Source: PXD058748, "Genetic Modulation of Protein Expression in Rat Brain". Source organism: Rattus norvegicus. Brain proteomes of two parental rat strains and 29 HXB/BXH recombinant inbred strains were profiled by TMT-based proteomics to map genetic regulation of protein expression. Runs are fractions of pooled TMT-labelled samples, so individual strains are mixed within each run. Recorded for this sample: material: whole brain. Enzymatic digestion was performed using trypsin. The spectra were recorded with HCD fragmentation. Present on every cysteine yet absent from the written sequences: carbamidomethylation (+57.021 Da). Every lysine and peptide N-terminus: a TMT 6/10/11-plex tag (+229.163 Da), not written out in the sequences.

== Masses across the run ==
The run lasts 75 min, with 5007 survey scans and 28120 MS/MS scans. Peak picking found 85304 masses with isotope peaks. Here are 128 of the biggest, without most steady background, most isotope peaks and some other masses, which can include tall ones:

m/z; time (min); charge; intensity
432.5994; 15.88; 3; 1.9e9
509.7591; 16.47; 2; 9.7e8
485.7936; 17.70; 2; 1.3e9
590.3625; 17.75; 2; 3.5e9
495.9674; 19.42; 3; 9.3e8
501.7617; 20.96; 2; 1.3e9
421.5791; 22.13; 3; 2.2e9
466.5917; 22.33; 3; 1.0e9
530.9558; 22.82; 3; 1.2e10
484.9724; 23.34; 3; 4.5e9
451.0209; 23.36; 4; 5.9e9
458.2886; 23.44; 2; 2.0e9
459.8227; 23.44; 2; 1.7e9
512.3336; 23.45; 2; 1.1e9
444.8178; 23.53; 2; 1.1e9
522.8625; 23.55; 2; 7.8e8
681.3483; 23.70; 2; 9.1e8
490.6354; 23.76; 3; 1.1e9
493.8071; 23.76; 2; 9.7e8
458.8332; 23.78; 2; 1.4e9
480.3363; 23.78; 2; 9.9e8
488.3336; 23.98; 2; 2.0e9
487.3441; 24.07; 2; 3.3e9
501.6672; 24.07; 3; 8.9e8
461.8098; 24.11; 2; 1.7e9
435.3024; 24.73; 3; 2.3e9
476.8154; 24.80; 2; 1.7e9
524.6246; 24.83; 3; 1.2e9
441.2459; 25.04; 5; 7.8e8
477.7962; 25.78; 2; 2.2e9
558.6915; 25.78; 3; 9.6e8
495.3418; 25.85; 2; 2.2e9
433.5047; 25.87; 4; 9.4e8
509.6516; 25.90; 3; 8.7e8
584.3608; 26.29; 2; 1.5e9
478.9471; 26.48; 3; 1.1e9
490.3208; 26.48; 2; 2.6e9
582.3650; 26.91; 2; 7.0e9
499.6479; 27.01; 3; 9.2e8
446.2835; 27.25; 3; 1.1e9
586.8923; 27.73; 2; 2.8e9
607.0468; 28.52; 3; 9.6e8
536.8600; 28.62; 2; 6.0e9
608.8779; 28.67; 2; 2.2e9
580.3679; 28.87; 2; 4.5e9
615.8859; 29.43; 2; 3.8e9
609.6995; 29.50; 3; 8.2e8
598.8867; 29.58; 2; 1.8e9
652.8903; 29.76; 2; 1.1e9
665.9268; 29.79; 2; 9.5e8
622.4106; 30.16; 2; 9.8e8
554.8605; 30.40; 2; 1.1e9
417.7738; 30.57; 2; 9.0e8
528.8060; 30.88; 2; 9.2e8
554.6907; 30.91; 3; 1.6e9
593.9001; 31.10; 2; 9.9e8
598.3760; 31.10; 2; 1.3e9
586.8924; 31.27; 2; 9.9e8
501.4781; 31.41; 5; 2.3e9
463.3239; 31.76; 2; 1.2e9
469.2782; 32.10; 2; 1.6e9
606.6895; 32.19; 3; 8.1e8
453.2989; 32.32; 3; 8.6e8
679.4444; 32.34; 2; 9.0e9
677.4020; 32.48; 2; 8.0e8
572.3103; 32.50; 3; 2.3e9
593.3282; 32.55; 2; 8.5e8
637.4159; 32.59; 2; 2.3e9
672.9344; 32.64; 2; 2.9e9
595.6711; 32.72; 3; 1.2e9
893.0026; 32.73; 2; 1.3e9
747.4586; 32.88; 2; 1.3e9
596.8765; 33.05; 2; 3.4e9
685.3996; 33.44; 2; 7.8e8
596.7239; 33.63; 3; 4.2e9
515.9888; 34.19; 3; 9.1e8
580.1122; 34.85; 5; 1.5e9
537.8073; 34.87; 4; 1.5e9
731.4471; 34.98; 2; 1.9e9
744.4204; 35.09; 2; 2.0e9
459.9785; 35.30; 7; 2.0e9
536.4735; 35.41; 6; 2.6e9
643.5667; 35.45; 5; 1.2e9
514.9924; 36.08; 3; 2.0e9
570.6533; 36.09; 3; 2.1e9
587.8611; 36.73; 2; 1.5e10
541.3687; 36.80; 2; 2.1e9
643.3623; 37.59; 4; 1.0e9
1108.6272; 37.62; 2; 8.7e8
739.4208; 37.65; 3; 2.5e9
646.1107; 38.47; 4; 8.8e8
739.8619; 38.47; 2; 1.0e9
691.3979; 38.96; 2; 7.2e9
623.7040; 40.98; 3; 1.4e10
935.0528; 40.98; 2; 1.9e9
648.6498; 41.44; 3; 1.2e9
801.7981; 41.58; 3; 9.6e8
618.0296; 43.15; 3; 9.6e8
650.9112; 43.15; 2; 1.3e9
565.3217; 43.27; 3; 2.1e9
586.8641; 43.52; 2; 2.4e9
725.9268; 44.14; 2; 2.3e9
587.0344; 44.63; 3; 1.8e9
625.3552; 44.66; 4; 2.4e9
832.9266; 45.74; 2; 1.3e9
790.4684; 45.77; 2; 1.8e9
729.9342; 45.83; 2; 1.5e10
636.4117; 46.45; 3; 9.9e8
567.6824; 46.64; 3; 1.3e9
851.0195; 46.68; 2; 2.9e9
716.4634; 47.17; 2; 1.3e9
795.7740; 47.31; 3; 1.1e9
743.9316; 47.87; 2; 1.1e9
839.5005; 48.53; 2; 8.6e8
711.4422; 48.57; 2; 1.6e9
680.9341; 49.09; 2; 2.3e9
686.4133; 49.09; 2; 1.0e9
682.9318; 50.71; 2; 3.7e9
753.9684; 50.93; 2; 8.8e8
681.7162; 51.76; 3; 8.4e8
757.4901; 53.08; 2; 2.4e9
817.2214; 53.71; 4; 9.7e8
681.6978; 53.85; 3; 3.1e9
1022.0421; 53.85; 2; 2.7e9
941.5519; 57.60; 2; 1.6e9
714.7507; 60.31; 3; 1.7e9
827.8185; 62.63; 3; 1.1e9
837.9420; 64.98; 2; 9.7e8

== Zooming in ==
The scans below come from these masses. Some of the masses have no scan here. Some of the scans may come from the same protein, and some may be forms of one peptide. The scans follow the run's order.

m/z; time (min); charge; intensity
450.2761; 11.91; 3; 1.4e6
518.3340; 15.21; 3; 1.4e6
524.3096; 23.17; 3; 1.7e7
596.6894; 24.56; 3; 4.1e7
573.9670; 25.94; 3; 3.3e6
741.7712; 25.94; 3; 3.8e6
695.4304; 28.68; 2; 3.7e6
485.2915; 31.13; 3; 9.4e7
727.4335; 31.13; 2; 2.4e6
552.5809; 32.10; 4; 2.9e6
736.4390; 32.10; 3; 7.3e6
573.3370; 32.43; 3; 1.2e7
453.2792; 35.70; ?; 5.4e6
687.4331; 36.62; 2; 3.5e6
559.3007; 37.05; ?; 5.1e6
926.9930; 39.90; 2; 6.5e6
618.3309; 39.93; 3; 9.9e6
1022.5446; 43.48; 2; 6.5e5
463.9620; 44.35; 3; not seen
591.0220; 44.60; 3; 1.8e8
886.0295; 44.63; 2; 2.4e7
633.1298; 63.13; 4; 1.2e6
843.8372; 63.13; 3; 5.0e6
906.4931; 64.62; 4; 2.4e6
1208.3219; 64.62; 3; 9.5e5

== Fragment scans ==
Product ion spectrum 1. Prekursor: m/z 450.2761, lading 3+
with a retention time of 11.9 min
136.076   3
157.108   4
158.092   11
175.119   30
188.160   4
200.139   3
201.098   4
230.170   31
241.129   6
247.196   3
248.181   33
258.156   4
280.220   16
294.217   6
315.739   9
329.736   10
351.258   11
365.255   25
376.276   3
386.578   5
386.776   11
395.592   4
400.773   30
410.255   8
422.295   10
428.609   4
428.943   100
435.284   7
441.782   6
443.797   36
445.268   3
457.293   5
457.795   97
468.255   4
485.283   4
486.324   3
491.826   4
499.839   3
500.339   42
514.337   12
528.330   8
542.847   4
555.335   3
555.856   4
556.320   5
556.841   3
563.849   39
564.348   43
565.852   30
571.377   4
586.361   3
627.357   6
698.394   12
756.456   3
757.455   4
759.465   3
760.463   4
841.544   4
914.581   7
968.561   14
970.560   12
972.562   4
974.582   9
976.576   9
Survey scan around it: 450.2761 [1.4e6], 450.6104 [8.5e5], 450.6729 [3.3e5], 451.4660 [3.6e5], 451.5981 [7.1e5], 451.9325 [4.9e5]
Fragment ions: y1 +R = 175.119 | b1 2+ +K = 294.217 | b2 2+ +A = 329.736 | b3 2+ +A = 365.255 | b4 2+ +A = 400.773 | b5 +N = 914.581 | b5 2+ = 457.795 | b6 2+ +I = 514.337 | y1-H2O = 157.108 | y1-NH3 = 158.092 | y2-CH4SO = 258.156 | y4-CH4SO = 485.283 | y5-CH4SO = 556.320 | y6-CH4SO = 627.357 | y7-CH4SO = 698.394 | p-CH4SO 3+ = 428.943 | cleaved tag = 230.170
Proposed peptide: KAAANIM[Oxidation]R (0.99)
From: Ras-specific guanine nucleotide-releasing factor 1 (Rasgrf1, P28818)

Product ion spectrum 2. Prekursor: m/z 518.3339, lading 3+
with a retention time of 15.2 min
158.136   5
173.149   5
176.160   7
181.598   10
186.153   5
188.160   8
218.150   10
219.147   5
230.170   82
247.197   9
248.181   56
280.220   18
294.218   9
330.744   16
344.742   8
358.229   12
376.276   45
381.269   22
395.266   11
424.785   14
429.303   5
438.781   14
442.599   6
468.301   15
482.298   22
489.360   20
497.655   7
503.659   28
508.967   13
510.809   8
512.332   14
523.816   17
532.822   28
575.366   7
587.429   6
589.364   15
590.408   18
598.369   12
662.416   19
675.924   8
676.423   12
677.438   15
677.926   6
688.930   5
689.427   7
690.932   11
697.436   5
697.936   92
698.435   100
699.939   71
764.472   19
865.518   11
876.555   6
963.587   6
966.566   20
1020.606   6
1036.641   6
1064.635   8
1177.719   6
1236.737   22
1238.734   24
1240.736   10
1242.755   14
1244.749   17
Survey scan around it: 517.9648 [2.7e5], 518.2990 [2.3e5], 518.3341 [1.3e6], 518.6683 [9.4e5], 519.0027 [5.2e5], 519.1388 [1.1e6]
Fragment ions: y1 +K = 376.276 | y2 +L = 489.360 | y3 +T = 590.408 | y4 +S = 677.438 | y5 +S = 764.472 | y6 +T = 865.518 | y7 +T = 966.566 | b1 +K = 587.429 | b1 2+ = 294.218 | b2 2+ +T = 344.742 | b3 2+ +T = 395.266 | b4 +S = 876.555 | b4 2+ = 438.781 | b5 +S = 963.587 | b5 2+ = 482.298 | b6 +T = 1064.635 | b6 2+ = 532.822 | b7 +L = 1177.719 | b7 2+ = 589.364 | b6-H2O 2+ = 523.816 | a6 = 1036.641 | p-H2O 3+ = 512.332 | cleaved tag = 230.170
Proposed peptide: KTTSSTLK (0.99)
From: 1-phosphatidylinositol-4-phosphate 5-kinase (Pip5k1c, F1M8H6)

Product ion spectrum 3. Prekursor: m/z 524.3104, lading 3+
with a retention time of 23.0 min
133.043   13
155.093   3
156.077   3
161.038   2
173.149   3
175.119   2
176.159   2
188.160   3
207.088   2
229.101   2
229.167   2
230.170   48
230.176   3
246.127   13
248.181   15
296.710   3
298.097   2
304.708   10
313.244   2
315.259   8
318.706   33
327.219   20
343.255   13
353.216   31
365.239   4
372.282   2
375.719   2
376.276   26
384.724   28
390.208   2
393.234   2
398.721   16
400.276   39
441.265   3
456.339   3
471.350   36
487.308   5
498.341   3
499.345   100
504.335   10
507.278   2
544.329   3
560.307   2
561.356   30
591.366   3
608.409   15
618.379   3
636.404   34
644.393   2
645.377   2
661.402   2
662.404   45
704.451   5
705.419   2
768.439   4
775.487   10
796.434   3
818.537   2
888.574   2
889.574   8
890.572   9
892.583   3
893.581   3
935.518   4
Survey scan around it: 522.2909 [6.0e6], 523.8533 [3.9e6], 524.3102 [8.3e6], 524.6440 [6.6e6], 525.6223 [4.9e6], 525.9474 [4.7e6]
Fragment ions: y1 +K = 376.276 | y2 +Q = 504.335 | y3 +G = 561.356 | y4 +T = 662.404 | y5 +I = 775.487 | y6 +C = 935.518 | b1 +L = 343.255 | b2 +G = 400.276 | b3 +V = 499.345 | b4 +H = 636.404 | b4 2+ = 318.706 | b5 +C = 796.434 | b5 2+ = 398.721 | y2-NH3 = 487.308 | y3-NH3 = 544.329 | y4-H2O = 644.393 | y4-NH3 = 645.377 | a1 = 315.259 | a2 = 372.282 | a3 = 471.350 | a4 = 608.409 | a5 = 768.439 | int HC = 298.097 | immonium C(cam) = 133.043 | cleaved tag = 230.170
Proposed peptide: LGVHCITGQK (0.99)
From: Serine/threonine-protein kinase BRSK1 (Brsk1, B2DD29)

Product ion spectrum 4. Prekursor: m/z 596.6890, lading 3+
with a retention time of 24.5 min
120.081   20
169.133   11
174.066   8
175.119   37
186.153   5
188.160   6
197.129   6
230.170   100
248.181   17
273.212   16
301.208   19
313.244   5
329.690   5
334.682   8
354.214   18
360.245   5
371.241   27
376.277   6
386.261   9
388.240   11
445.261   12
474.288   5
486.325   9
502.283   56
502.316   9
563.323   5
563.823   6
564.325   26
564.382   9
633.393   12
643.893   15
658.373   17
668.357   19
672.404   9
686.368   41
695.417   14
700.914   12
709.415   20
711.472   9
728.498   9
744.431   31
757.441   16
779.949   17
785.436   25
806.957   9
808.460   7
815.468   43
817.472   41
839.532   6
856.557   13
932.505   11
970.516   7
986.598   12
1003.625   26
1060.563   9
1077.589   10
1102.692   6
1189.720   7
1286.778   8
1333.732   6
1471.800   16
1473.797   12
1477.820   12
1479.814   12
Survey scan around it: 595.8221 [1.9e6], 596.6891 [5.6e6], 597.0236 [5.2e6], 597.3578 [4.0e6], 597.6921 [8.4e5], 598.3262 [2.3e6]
Fragment ions: y1 +R = 175.119 | y3 +PV = 371.241 | y4 +K = 728.498 | y5 +Q = 856.557 | y6 +F = 1003.625 | y6 2+ = 502.316 | y7 +V = 1102.692 | y8 +S = 1189.720 | y9 +P = 1286.778 | y9 2+ = 643.893 | y10 2+ +G = 672.404 | y11 2+ +G = 700.914 | y12 2+ +S = 744.431 | b1 +A = 301.208 | b2 +S = 388.240 | b3 +G = 445.261 | b4 +G = 502.283 | b6 +PS = 686.368 | b7 +V = 785.436 | b8 +F = 932.505 | b9 +Q = 1060.563 | b10 2+ +K = 709.415 | y3-NH3 = 354.214 | y4-NH3 = 711.472 | y5-NH3 = 839.532 | y6-NH3 = 986.598 | b6-H2O = 668.357 | a1 = 273.212 | a2 = 360.245 | a4 = 474.288 | a6 = 658.373 | a7 = 757.441 | int PV-CO = 169.133 | int PV = 197.129 | int QK = 486.325 | int FQK = 633.393 | immonium F = 120.081 | cleaved tag = 230.170
Proposed peptide: ASGGPSVFQKPVR (0.99)
From: Serine/threonine-protein kinase BRSK1 (Brsk1, B2DD29)

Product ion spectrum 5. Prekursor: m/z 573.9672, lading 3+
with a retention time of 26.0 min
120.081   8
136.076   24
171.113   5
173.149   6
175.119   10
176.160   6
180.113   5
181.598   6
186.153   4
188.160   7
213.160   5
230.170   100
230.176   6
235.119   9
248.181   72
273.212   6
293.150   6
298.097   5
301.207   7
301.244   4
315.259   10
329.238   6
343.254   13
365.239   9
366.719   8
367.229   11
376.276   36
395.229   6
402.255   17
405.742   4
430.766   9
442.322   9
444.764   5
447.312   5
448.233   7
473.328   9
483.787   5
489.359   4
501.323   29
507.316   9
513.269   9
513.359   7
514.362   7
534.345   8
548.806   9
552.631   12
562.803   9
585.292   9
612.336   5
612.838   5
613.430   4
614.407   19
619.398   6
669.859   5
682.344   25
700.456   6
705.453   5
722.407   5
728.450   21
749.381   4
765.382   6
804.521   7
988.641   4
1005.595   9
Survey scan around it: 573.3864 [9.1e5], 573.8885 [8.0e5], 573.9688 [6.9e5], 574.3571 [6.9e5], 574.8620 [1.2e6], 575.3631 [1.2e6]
Fragment ions: y1 +R = 175.119 | y3 +CI = 448.233 | y4 +H = 585.292 | y4 2+ = 293.150 | y5 +P = 682.344 | b1 +A = 301.207 | b2 +T = 402.255 | b3 +V = 501.323 | b4 +L = 614.407 | b5 +N = 728.450 | y6-CH4SO = 765.382 | a1 = 273.212 | a3 = 473.328 | a5 = 700.456 | p-CH4SO 3+ = 552.631 | immonium Y = 136.076 | cleaved tag = 230.170
Proposed peptide: ATVLNYM[Oxidation]PHCIR (0.99)
From: Alpha-1-macroglobulin (A1m, Q63041)

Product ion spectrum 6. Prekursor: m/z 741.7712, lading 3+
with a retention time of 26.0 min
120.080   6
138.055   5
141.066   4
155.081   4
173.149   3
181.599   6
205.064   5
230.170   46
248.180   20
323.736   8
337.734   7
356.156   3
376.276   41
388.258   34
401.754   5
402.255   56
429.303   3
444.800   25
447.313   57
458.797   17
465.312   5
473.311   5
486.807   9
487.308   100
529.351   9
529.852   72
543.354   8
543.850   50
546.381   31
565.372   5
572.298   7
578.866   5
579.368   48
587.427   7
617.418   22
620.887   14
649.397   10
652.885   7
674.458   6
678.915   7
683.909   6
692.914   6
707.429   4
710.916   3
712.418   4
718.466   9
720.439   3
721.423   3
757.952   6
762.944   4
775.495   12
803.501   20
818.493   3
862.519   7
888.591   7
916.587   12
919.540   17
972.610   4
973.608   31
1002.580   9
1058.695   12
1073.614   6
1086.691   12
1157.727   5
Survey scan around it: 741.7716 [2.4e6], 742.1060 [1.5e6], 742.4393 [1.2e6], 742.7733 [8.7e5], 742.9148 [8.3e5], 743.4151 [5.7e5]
Fragment ions: y1 +K = 376.276 | y2 +A = 447.313 | y3 +V = 546.381 | y4 +A = 617.418 | y5 +T = 718.466 | y7 +SG = 862.519 | y8 +G = 919.540 | b1 +K = 587.427 | b2 +S = 674.458 | b2 2+ = 337.734 | b3 +E = 803.501 | b3 2+ = 402.255 | b4 +I = 916.587 | b4 2+ = 458.797 | b5 +G = 973.608 | b5 2+ = 487.308 | b6 +I = 1086.691 | b6 2+ = 543.850 | b7 +A = 1157.727 | b7 2+ = 579.368 | b8 2+ +M[Oxidation] = 652.885 | y2-H2O = 429.303 | y3-NH3 = 529.351 | y9-CH4SO = 1002.580 | y10-CH4SO = 1073.614 | a4 = 888.591 | a6 = 1058.695 | p-CH4SO 3+ = 720.439 | int M[Oxidation]G = 205.064 | cleaved tag = 230.170
Proposed peptide: KSEIGIAM[Oxidation]GSGTAVAK (0.99)
From: Sarcoplasmic/endoplasmic reticulum calcium ATPase 2 (Atp2a2, P11507)

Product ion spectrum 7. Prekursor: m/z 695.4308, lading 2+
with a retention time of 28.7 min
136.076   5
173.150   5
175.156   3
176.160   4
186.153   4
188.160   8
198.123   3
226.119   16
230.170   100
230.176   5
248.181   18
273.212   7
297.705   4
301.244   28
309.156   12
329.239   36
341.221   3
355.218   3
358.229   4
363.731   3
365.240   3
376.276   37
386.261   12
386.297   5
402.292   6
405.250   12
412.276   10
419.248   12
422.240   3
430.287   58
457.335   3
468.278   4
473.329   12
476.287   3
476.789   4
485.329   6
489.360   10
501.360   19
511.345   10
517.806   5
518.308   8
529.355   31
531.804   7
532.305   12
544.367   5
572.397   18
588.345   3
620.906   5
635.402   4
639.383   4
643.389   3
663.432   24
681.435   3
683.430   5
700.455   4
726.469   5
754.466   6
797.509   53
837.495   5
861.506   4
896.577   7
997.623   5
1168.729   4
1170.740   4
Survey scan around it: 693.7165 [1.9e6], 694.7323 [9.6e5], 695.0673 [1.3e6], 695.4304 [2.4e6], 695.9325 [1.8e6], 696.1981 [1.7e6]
Fragment ions: y1 +K = 376.276 | y2 +I = 489.360 | y5 +PQM[Oxidation] = 861.506 | b1 +V = 329.239 | b2 +T = 430.287 | b3 +V = 529.355 | b5 +PQ = 754.466 | y3-CH4SO = 572.397 | y4-CH4SO = 700.455 | y5-CH4SO = 797.509 | y6-CH4SO = 896.577 | y7-CH4SO = 997.623 | b2-H2O = 412.276 | b3-H2O = 511.345 | a1 = 301.244 | a2 = 402.292 | a3 = 501.360 | a5 = 726.469 | p-CH4SO 2+ = 663.432 | cleaved tag = 230.170
Proposed peptide: VTVPQM[Oxidation]IK (0.98)
From: Ras-specific guanine nucleotide-releasing factor 1 (Rasgrf1, P28818)

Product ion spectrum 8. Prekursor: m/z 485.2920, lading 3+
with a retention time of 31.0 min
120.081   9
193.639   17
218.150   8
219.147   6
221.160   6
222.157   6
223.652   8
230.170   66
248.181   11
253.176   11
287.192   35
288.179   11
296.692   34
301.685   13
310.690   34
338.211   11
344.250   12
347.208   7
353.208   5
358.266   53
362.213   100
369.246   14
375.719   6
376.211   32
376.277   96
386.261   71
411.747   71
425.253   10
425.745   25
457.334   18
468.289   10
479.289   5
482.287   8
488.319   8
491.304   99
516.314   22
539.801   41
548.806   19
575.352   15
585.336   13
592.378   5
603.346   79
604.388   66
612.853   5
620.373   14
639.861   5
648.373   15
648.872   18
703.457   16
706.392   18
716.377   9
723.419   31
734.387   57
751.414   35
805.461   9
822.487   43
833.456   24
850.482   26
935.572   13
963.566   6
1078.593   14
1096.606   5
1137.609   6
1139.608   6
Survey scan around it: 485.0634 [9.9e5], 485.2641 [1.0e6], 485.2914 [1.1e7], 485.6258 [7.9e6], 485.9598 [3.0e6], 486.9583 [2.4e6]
Fragment ions: y1 +K = 376.277 | y2 +D = 491.304 | y3 +I = 604.388 | y4 +V = 703.457 | b1 2+ +R = 193.639 | b3 +FS = 620.373 | b3 2+ = 310.690 | b4 +M = 751.414 | b4 2+ = 376.211 | b5 +V = 850.482 | b5 2+ = 425.745 | b6 +I = 963.566 | b6 2+ = 482.287 | b7 +D = 1078.593 | b7 2+ = 539.801 | y1-H2O = 358.266 | b2-NH3 = 516.314 | b3-NH3 = 603.346 | b3-H2O 2+ = 301.685 | b4-NH3 = 734.387 | b5-NH3 = 833.456 | a3 = 592.378 | a4 = 723.419 | a5 = 822.487 | a6 = 935.572 | p-H2O 3+ = 479.289 | immonium F = 120.081 | cleaved tag = 230.170
Proposed peptide: RFSMVIDK (0.99)
From: Peroxiredoxin-5, mitochondrial (Prdx5, Q9R063)

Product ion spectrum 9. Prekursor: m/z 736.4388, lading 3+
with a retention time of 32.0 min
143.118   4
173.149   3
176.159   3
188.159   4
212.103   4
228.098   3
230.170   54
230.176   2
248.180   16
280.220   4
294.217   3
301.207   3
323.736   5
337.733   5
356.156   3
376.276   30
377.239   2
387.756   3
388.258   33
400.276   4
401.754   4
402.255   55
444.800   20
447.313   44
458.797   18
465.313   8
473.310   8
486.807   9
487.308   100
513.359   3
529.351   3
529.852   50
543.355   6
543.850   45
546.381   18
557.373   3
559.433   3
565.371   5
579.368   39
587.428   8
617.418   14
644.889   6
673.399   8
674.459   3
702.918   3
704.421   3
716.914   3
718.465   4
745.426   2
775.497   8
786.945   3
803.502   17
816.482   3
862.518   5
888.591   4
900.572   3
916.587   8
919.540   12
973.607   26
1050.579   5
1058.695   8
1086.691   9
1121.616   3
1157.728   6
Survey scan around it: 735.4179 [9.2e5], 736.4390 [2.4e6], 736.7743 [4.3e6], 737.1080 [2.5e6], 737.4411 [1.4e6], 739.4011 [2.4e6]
Against scan 6, the neutral mass is about 16.00 Da lighter. The peaks in common include that scan's b7 2+, y1, y2, y3, y4, y5, y7 and y8. Shifted by that mass, divided by the ion's charge: scan 6's b8 2+ to 644.889.
Fragment ions: y1 +K = 376.276 | y2 +A = 447.313 | y3 +V = 546.381 | y4 +A = 617.418 | y5 +T = 718.465 | y7 +SG = 862.518 | y8 +G = 919.540 | y9 +M = 1050.579 | y10 +A = 1121.616 | b1 +K = 587.428 | b1 2+ = 294.217 | b2 +S = 674.459 | b2 2+ = 337.733 | b3 +E = 803.502 | b3 2+ = 402.255 | b4 +I = 916.587 | b4 2+ = 458.797 | b5 +G = 973.607 | b5 2+ = 487.308 | b6 +I = 1086.691 | b6 2+ = 543.850 | b7 +A = 1157.728 | b7 2+ = 579.368 | b8 2+ +M = 644.889 | b9 2+ +G = 673.399 | b10 2+ +S = 716.914 | b11 2+ +G = 745.426 | y3-NH3 = 529.351 | b12-H2O 2+ = 786.945 | a1 = 559.433 | a4 = 888.591 | a6 = 1058.695 | cleaved tag = 230.170
Proposed peptide: KSEIGIAMGSGTAVAK (0.99)
From: Sarcoplasmic/endoplasmic reticulum calcium ATPase 2 (Atp2a2, P11507)

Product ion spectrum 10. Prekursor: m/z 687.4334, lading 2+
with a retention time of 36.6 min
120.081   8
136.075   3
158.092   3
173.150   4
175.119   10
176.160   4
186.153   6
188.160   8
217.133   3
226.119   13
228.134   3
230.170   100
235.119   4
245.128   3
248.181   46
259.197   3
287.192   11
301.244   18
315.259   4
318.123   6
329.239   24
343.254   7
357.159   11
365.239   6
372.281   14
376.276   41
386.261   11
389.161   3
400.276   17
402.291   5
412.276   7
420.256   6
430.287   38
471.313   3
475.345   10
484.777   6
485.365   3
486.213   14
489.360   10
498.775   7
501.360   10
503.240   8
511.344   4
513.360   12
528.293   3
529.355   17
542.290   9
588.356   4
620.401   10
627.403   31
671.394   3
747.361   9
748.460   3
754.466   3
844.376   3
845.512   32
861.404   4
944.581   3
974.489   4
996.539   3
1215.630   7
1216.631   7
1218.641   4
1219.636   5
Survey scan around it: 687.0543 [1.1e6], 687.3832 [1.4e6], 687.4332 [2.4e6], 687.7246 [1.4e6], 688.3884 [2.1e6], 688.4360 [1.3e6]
Relative to scan 7, this peptide measures about 15.99 Da lighter. Recurring here: scan 7's b1, b2, b3, b5, y1 and y2. Shifted by that mass: that scan's y5 to 845.512.
Fragment ions: y1 +K = 376.276 | y2 +I = 489.360 | y3 +M = 620.401 | y4 +Q = 748.460 | y5 +P = 845.512 | y6 +V = 944.581 | b1 +V = 329.239 | b2 +T = 430.287 | b3 +V = 529.355 | b5 +PQ = 754.466 | b2-H2O = 412.276 | b3-H2O = 511.344 | a1 = 301.244 | a2 = 402.291 | a3 = 501.360 | int PQM = 357.159 | cleaved tag = 230.170
Proposed peptide: VTVPQMIK (0.99)
From: Ras-specific guanine nucleotide-releasing factor 1 (Rasgrf1, P28818)
Likely co-fragmented peptide: GIINPFPACR (2+), giving y1 = 175.119 | b2 = 400.276 | y4 = 503.240 | b3 = 513.360 | b4 = 627.403 | y6 = 747.361 | y7 = 861.404 | y8 = 974.489

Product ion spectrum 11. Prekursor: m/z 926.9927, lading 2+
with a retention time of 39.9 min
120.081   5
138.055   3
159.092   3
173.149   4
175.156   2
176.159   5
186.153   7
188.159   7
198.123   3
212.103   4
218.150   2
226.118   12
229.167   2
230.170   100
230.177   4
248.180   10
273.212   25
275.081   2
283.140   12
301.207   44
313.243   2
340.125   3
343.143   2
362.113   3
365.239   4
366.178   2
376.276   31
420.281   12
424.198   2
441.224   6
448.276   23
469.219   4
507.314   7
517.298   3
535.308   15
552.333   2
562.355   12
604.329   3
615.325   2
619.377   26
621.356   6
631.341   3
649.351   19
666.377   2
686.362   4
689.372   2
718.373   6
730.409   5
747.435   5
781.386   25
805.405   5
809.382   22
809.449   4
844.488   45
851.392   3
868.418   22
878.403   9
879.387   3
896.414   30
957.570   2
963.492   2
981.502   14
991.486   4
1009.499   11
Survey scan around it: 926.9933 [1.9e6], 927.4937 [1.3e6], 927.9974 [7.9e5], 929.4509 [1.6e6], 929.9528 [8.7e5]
Fragment ions: y1 +K = 376.276 | y2 +W = 562.355 | y3 +G = 619.377 | y4 +Q = 747.435 | y5 +P = 844.488 | y6 +L = 957.570 | b1 +A = 301.207 | b2 +F = 448.276 | b3 +S = 535.308 | b4 +N = 649.351 | b5 +C = 809.382 | b6 +S = 896.414 | b7 +L = 1009.499 | y4-NH3 = 730.409 | b3-H2O = 517.298 | b4-H2O = 631.341 | b6-H2O = 878.403 | b6-NH3 = 879.387 | b7-H2O = 991.486 | a1 = 273.212 | a2 = 420.281 | a3 = 507.314 | a4 = 621.356 | a5 = 781.386 | a6 = 868.418 | a7 = 981.502 | int PQ-CO = 198.123 | int PQ = 226.118 | int NC = 275.081 | int PQG = 283.140 | int SNC = 362.113 | int PQGW = 469.219 | immonium F = 120.081 | immonium W = 159.092 | cleaved tag = 230.170
Proposed peptide: AFSNCSLPQGWK (0.99)
From: Aspartate beta-hydroxylase domain-containing protein 2 (Asphd2, Q5HZW3)

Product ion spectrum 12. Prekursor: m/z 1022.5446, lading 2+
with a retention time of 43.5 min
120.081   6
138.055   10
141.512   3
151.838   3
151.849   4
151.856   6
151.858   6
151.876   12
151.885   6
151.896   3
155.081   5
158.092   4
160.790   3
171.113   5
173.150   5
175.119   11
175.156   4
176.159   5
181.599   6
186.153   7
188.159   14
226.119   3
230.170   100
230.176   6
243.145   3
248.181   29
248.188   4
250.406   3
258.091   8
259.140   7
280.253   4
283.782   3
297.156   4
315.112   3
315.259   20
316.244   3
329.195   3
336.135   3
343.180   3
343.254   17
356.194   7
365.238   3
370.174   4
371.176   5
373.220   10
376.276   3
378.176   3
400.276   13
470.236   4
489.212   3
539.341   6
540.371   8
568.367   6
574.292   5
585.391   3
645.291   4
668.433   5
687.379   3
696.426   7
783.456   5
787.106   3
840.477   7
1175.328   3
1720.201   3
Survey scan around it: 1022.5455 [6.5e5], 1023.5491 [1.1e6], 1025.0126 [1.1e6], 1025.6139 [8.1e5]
Fragment ions: y1 +R = 175.119 | y3 +PT = 373.220 | y5 +SN = 574.292 | y6 +L = 687.379 | b1 +L = 343.254 | b2 +G = 400.276 | b4 +PA = 568.367 | b5 +Q = 696.426 | b6 +S = 783.456 | b7 +G = 840.477 | y1-NH3 = 158.092 | y2-NH3 = 259.140 | y3-NH3 = 356.194 | y4-NH3 = 470.236 | a1 = 315.259 | a4 = 540.371 | a5 = 668.433 | int GPA = 226.119 | int PAQ = 297.156 | int GPC = 315.112 | int QSGP = 370.174 | int PCL = 371.176 | immonium F = 120.081 | cleaved tag = 230.170
Proposed peptide: LGPAQSGPCLFLSNPTR (0.99)
From: C-Jun-amino-terminal kinase-interacting protein 2 (Mapk8ip2, G3V9M2)

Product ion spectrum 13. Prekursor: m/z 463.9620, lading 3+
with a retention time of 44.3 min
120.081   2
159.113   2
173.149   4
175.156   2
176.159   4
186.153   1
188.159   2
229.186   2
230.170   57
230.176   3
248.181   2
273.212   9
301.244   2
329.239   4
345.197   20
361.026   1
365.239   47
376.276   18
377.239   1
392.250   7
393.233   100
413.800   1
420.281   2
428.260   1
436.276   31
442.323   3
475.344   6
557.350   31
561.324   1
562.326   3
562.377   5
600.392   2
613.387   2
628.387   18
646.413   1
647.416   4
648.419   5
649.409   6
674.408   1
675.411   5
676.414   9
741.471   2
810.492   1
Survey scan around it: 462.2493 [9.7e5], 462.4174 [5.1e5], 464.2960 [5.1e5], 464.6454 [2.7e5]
Fragment ions: y1 +K = 376.276 | y2 +V = 475.344 | y3 +S = 562.377 | y4 +S = 649.409 | b1 +V = 329.239 | b2 +L = 442.323 | b3 +D = 557.350 | b4 +A = 628.387 | b5 +L = 741.471 | b6-H2O = 810.492 | a1 = 301.244 | a4 = 600.392 | cleaved tag = 230.170
Proposed peptide: VLDALSSVK (0.99)
From: Carbonic anhydrase 1 (Ca1, B0BNN3)

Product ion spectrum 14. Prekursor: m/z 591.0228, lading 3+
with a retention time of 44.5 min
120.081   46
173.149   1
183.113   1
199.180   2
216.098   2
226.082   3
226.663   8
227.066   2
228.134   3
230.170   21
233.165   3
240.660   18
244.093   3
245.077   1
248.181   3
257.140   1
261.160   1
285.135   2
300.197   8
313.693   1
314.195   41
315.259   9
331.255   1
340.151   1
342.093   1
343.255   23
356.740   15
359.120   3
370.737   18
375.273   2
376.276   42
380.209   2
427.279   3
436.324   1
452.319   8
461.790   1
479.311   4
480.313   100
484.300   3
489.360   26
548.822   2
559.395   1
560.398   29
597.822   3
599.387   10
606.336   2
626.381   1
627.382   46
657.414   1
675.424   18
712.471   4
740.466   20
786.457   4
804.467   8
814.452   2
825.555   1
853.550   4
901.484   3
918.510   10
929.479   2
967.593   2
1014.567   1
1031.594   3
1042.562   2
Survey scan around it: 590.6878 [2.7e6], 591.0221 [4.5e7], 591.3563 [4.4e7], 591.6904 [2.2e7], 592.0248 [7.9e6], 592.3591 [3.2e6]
Fragment ions: y1 +K = 376.276 | y2 +L = 489.360 | y3 +A = 560.398 | y4 +D = 675.424 | y5 +E = 804.467 | y6 +N = 918.510 | y7 +L = 1031.594 | b1 +I = 343.255 | b2 +H = 480.313 | b2 2+ = 240.660 | b3 +F = 627.382 | b3 2+ = 314.195 | b4 +L = 740.466 | b4 2+ = 370.737 | b5 +L = 853.550 | b5 2+ = 427.279 | b6 +N = 967.593 | b6 2+ = 484.300 | b7 2+ +E = 548.822 | b8 2+ +D = 606.336 | y4-H2O = 657.414 | y5-H2O = 786.457 | y6-NH3 = 901.484 | y7-NH3 = 1014.567 | b8-NH3 2+ = 597.822 | a1 = 315.259 | a2 = 452.319 | a3 = 599.387 | a4 = 712.471 | a5 = 825.555 | int NE-CO = 216.098 | int NE-H2O = 226.082 | int ED-H2O = 227.066 | int LN = 228.134 | int FL-CO = 233.165 | int NE = 244.093 | int ED = 245.077 | int HF-CO = 257.140 | int FL = 261.160 | int HF = 285.135 | int NED = 359.120 | immonium F = 120.081 | cleaved tag = 230.170
Proposed peptide: IHFLLNEDALK (0.99)
From: Alpha-1-macroglobulin (A1m, Q63041)

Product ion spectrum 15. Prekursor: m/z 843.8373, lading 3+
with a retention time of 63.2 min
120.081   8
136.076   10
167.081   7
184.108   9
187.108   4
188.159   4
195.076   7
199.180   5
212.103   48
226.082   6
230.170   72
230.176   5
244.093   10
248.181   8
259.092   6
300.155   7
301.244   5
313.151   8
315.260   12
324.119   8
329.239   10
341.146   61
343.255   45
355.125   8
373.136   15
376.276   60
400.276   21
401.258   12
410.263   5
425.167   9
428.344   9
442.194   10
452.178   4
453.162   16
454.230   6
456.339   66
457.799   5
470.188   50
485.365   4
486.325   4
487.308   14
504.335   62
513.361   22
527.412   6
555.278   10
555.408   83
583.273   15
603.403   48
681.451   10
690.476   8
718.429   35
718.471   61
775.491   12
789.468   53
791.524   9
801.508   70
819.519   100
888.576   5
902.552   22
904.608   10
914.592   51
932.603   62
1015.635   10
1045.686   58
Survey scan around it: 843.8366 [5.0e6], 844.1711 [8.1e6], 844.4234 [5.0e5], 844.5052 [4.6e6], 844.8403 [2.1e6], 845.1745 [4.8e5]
Fragment ions: y1 +K = 376.276 | y2 +Q = 504.335 | y3 +V = 603.403 | y4 +D = 718.429 | y5 +A = 789.468 | y6 +I = 902.552 | y7 +L = 1015.635 | b1 +L = 343.255 | b2 +I = 456.339 | b3 +V = 555.408 | b4 +Y = 718.471 | b5 +T = 819.519 | b6 +I = 932.603 | b7 +L = 1045.686 | y2-H2O = 486.325 | y2-NH3 = 487.308 | b5-H2O = 801.508 | b6-H2O = 914.592 | a1 = 315.260 | a2 = 428.344 | a3 = 527.412 | a4 = 690.476 | a5 = 791.524 | a6 = 904.608 | int PN-CO = 184.108 | int PN = 212.103 | int NE-H2O = 226.082 | int NE = 244.093 | int EE = 259.092 | int IAD = 300.155 | int PNE = 341.146 | int NEE-H2O = 355.125 | int NEE = 373.136 | int LPNE = 454.230 | int PNEE = 470.188 | int PNEEL = 583.273 | immonium Y = 136.076 | cleaved tag = 230.170
Proposed peptide: LIVYTILPNEELIADVQK (0.99)
From: Alpha-1-macroglobulin (A1m, Q63041)

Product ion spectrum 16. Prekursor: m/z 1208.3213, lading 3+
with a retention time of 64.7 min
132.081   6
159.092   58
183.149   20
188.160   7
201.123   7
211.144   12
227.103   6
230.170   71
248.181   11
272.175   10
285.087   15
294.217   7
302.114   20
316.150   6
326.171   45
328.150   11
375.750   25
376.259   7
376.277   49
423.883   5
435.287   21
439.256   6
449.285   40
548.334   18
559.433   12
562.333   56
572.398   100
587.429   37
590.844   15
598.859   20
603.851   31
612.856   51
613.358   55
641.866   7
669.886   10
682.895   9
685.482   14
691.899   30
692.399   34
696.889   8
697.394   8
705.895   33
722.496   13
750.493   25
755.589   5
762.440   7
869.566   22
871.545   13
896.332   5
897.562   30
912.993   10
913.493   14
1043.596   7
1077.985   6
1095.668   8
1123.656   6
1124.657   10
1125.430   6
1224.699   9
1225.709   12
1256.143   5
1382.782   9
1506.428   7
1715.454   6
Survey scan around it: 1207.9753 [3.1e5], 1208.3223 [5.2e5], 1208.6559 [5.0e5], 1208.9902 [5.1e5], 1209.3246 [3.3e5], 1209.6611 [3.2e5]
Fragment ions: y1 +K = 376.277 | y3 +PV = 572.398 | y4 +L = 685.482 | y6 +GE = 871.545 | y8 +GD = 1043.596 | b1 +K = 587.429 | b1 2+ = 294.217 | b2 +Y = 750.493 | b2 2+ = 375.750 | b3 +F = 897.562 | b3 2+ = 449.285 | b5 +PE = 1123.656 | b5 2+ = 562.333 | b6 +T = 1224.699 | b6 2+ = 612.856 | b7 2+ +W = 705.895 | b8 2+ +I = 762.440 | b10 2+ +WD = 912.993 | y10-H2O = 1225.709 | y10-H2O 2+ = 613.358 | b6-H2O 2+ = 603.851 | b7-H2O 2+ = 696.889 | a1 = 559.433 | a2 = 722.496 | a3 = 869.566 | a5 = 1095.668 | int PL-CO = 183.149 | int LS = 201.123 | int PL = 211.144 | int PE = 227.103 | int WD = 302.114 | int DLS = 316.150 | int PLD = 326.171 | int PET = 328.150 | int PLDL = 439.256 | immonium W = 159.092 | cleaved tag = 230.170 | b7-H2O 2+ M+1 = 697.394 | b10 2+ M+1 = 913.493
Proposed peptide: KYFPETWIWDMVPLDLSGDGELPVK (0.99)
From: Alpha-1-macroglobulin (A1m, Q63041)

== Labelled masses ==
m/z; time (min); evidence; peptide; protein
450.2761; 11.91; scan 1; KAAANIM[Oxidation]R; Rasgrf1
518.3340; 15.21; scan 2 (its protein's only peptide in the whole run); KTTSSTLK; Pip5k1c (rests on one peptide)
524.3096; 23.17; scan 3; LGVHCITGQK; Brsk1
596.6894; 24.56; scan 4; ASGGPSVFQKPVR; Brsk1
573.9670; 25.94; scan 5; ATVLNYM[Oxidation]PHCIR; A1m
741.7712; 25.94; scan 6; KSEIGIAM[Oxidation]GSGTAVAK; Atp2a2
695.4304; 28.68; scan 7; VTVPQM[Oxidation]IK; Rasgrf1
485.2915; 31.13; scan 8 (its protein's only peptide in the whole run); RFSMVIDK; Prdx5 (rests on one peptide)
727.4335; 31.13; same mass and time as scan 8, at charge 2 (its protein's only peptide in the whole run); RFSMVIDK; Prdx5 (rests on one peptide)
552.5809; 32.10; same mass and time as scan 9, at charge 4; KSEIGIAMGSGTAVAK; Atp2a2
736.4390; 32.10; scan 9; KSEIGIAMGSGTAVAK; Atp2a2
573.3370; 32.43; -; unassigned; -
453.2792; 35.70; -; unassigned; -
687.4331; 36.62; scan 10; VTVPQMIK; Rasgrf1
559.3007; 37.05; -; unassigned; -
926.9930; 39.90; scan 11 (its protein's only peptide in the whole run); AFSNCSLPQGWK; Asphd2 (rests on one peptide)
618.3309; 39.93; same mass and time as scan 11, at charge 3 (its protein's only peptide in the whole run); AFSNCSLPQGWK; Asphd2 (rests on one peptide)
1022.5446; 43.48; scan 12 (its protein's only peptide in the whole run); LGPAQSGPCLFLSNPTR; Mapk8ip2 (rests on one peptide)
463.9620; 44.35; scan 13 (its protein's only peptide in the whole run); VLDALSSVK; Ca1 (rests on one peptide)
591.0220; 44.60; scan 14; IHFLLNEDALK; A1m
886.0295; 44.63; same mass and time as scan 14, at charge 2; IHFLLNEDALK; A1m
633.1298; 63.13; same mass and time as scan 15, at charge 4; LIVYTILPNEELIADVQK; A1m
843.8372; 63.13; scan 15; LIVYTILPNEELIADVQK; A1m
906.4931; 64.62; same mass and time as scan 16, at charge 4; KYFPETWIWDMVPLDLSGDGELPVK; A1m
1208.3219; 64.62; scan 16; KYFPETWIWDMVPLDLSGDGELPVK; A1m

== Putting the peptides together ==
- Scans 1, 7 and 10: 2 peptides of Ras-specific guanine nucleotide-releasing factor 1 (Rasgrf1, P28818). These scans cover residues 600-607 and 969-976 of its 1244 residues.
- Scans 3 and 4: 2 peptides of Serine/threonine-protein kinase BRSK1 (Brsk1, B2DD29). These scans cover residues 50-59 and 650-662 of its 778 residues.
- Scans 5, 14, 15 and 16: 4 peptides of Alpha-1-macroglobulin (A1m, Q63041). These scans cover residues 477-487, 539-556, 747-771 and 826-837 of its 1500 residues.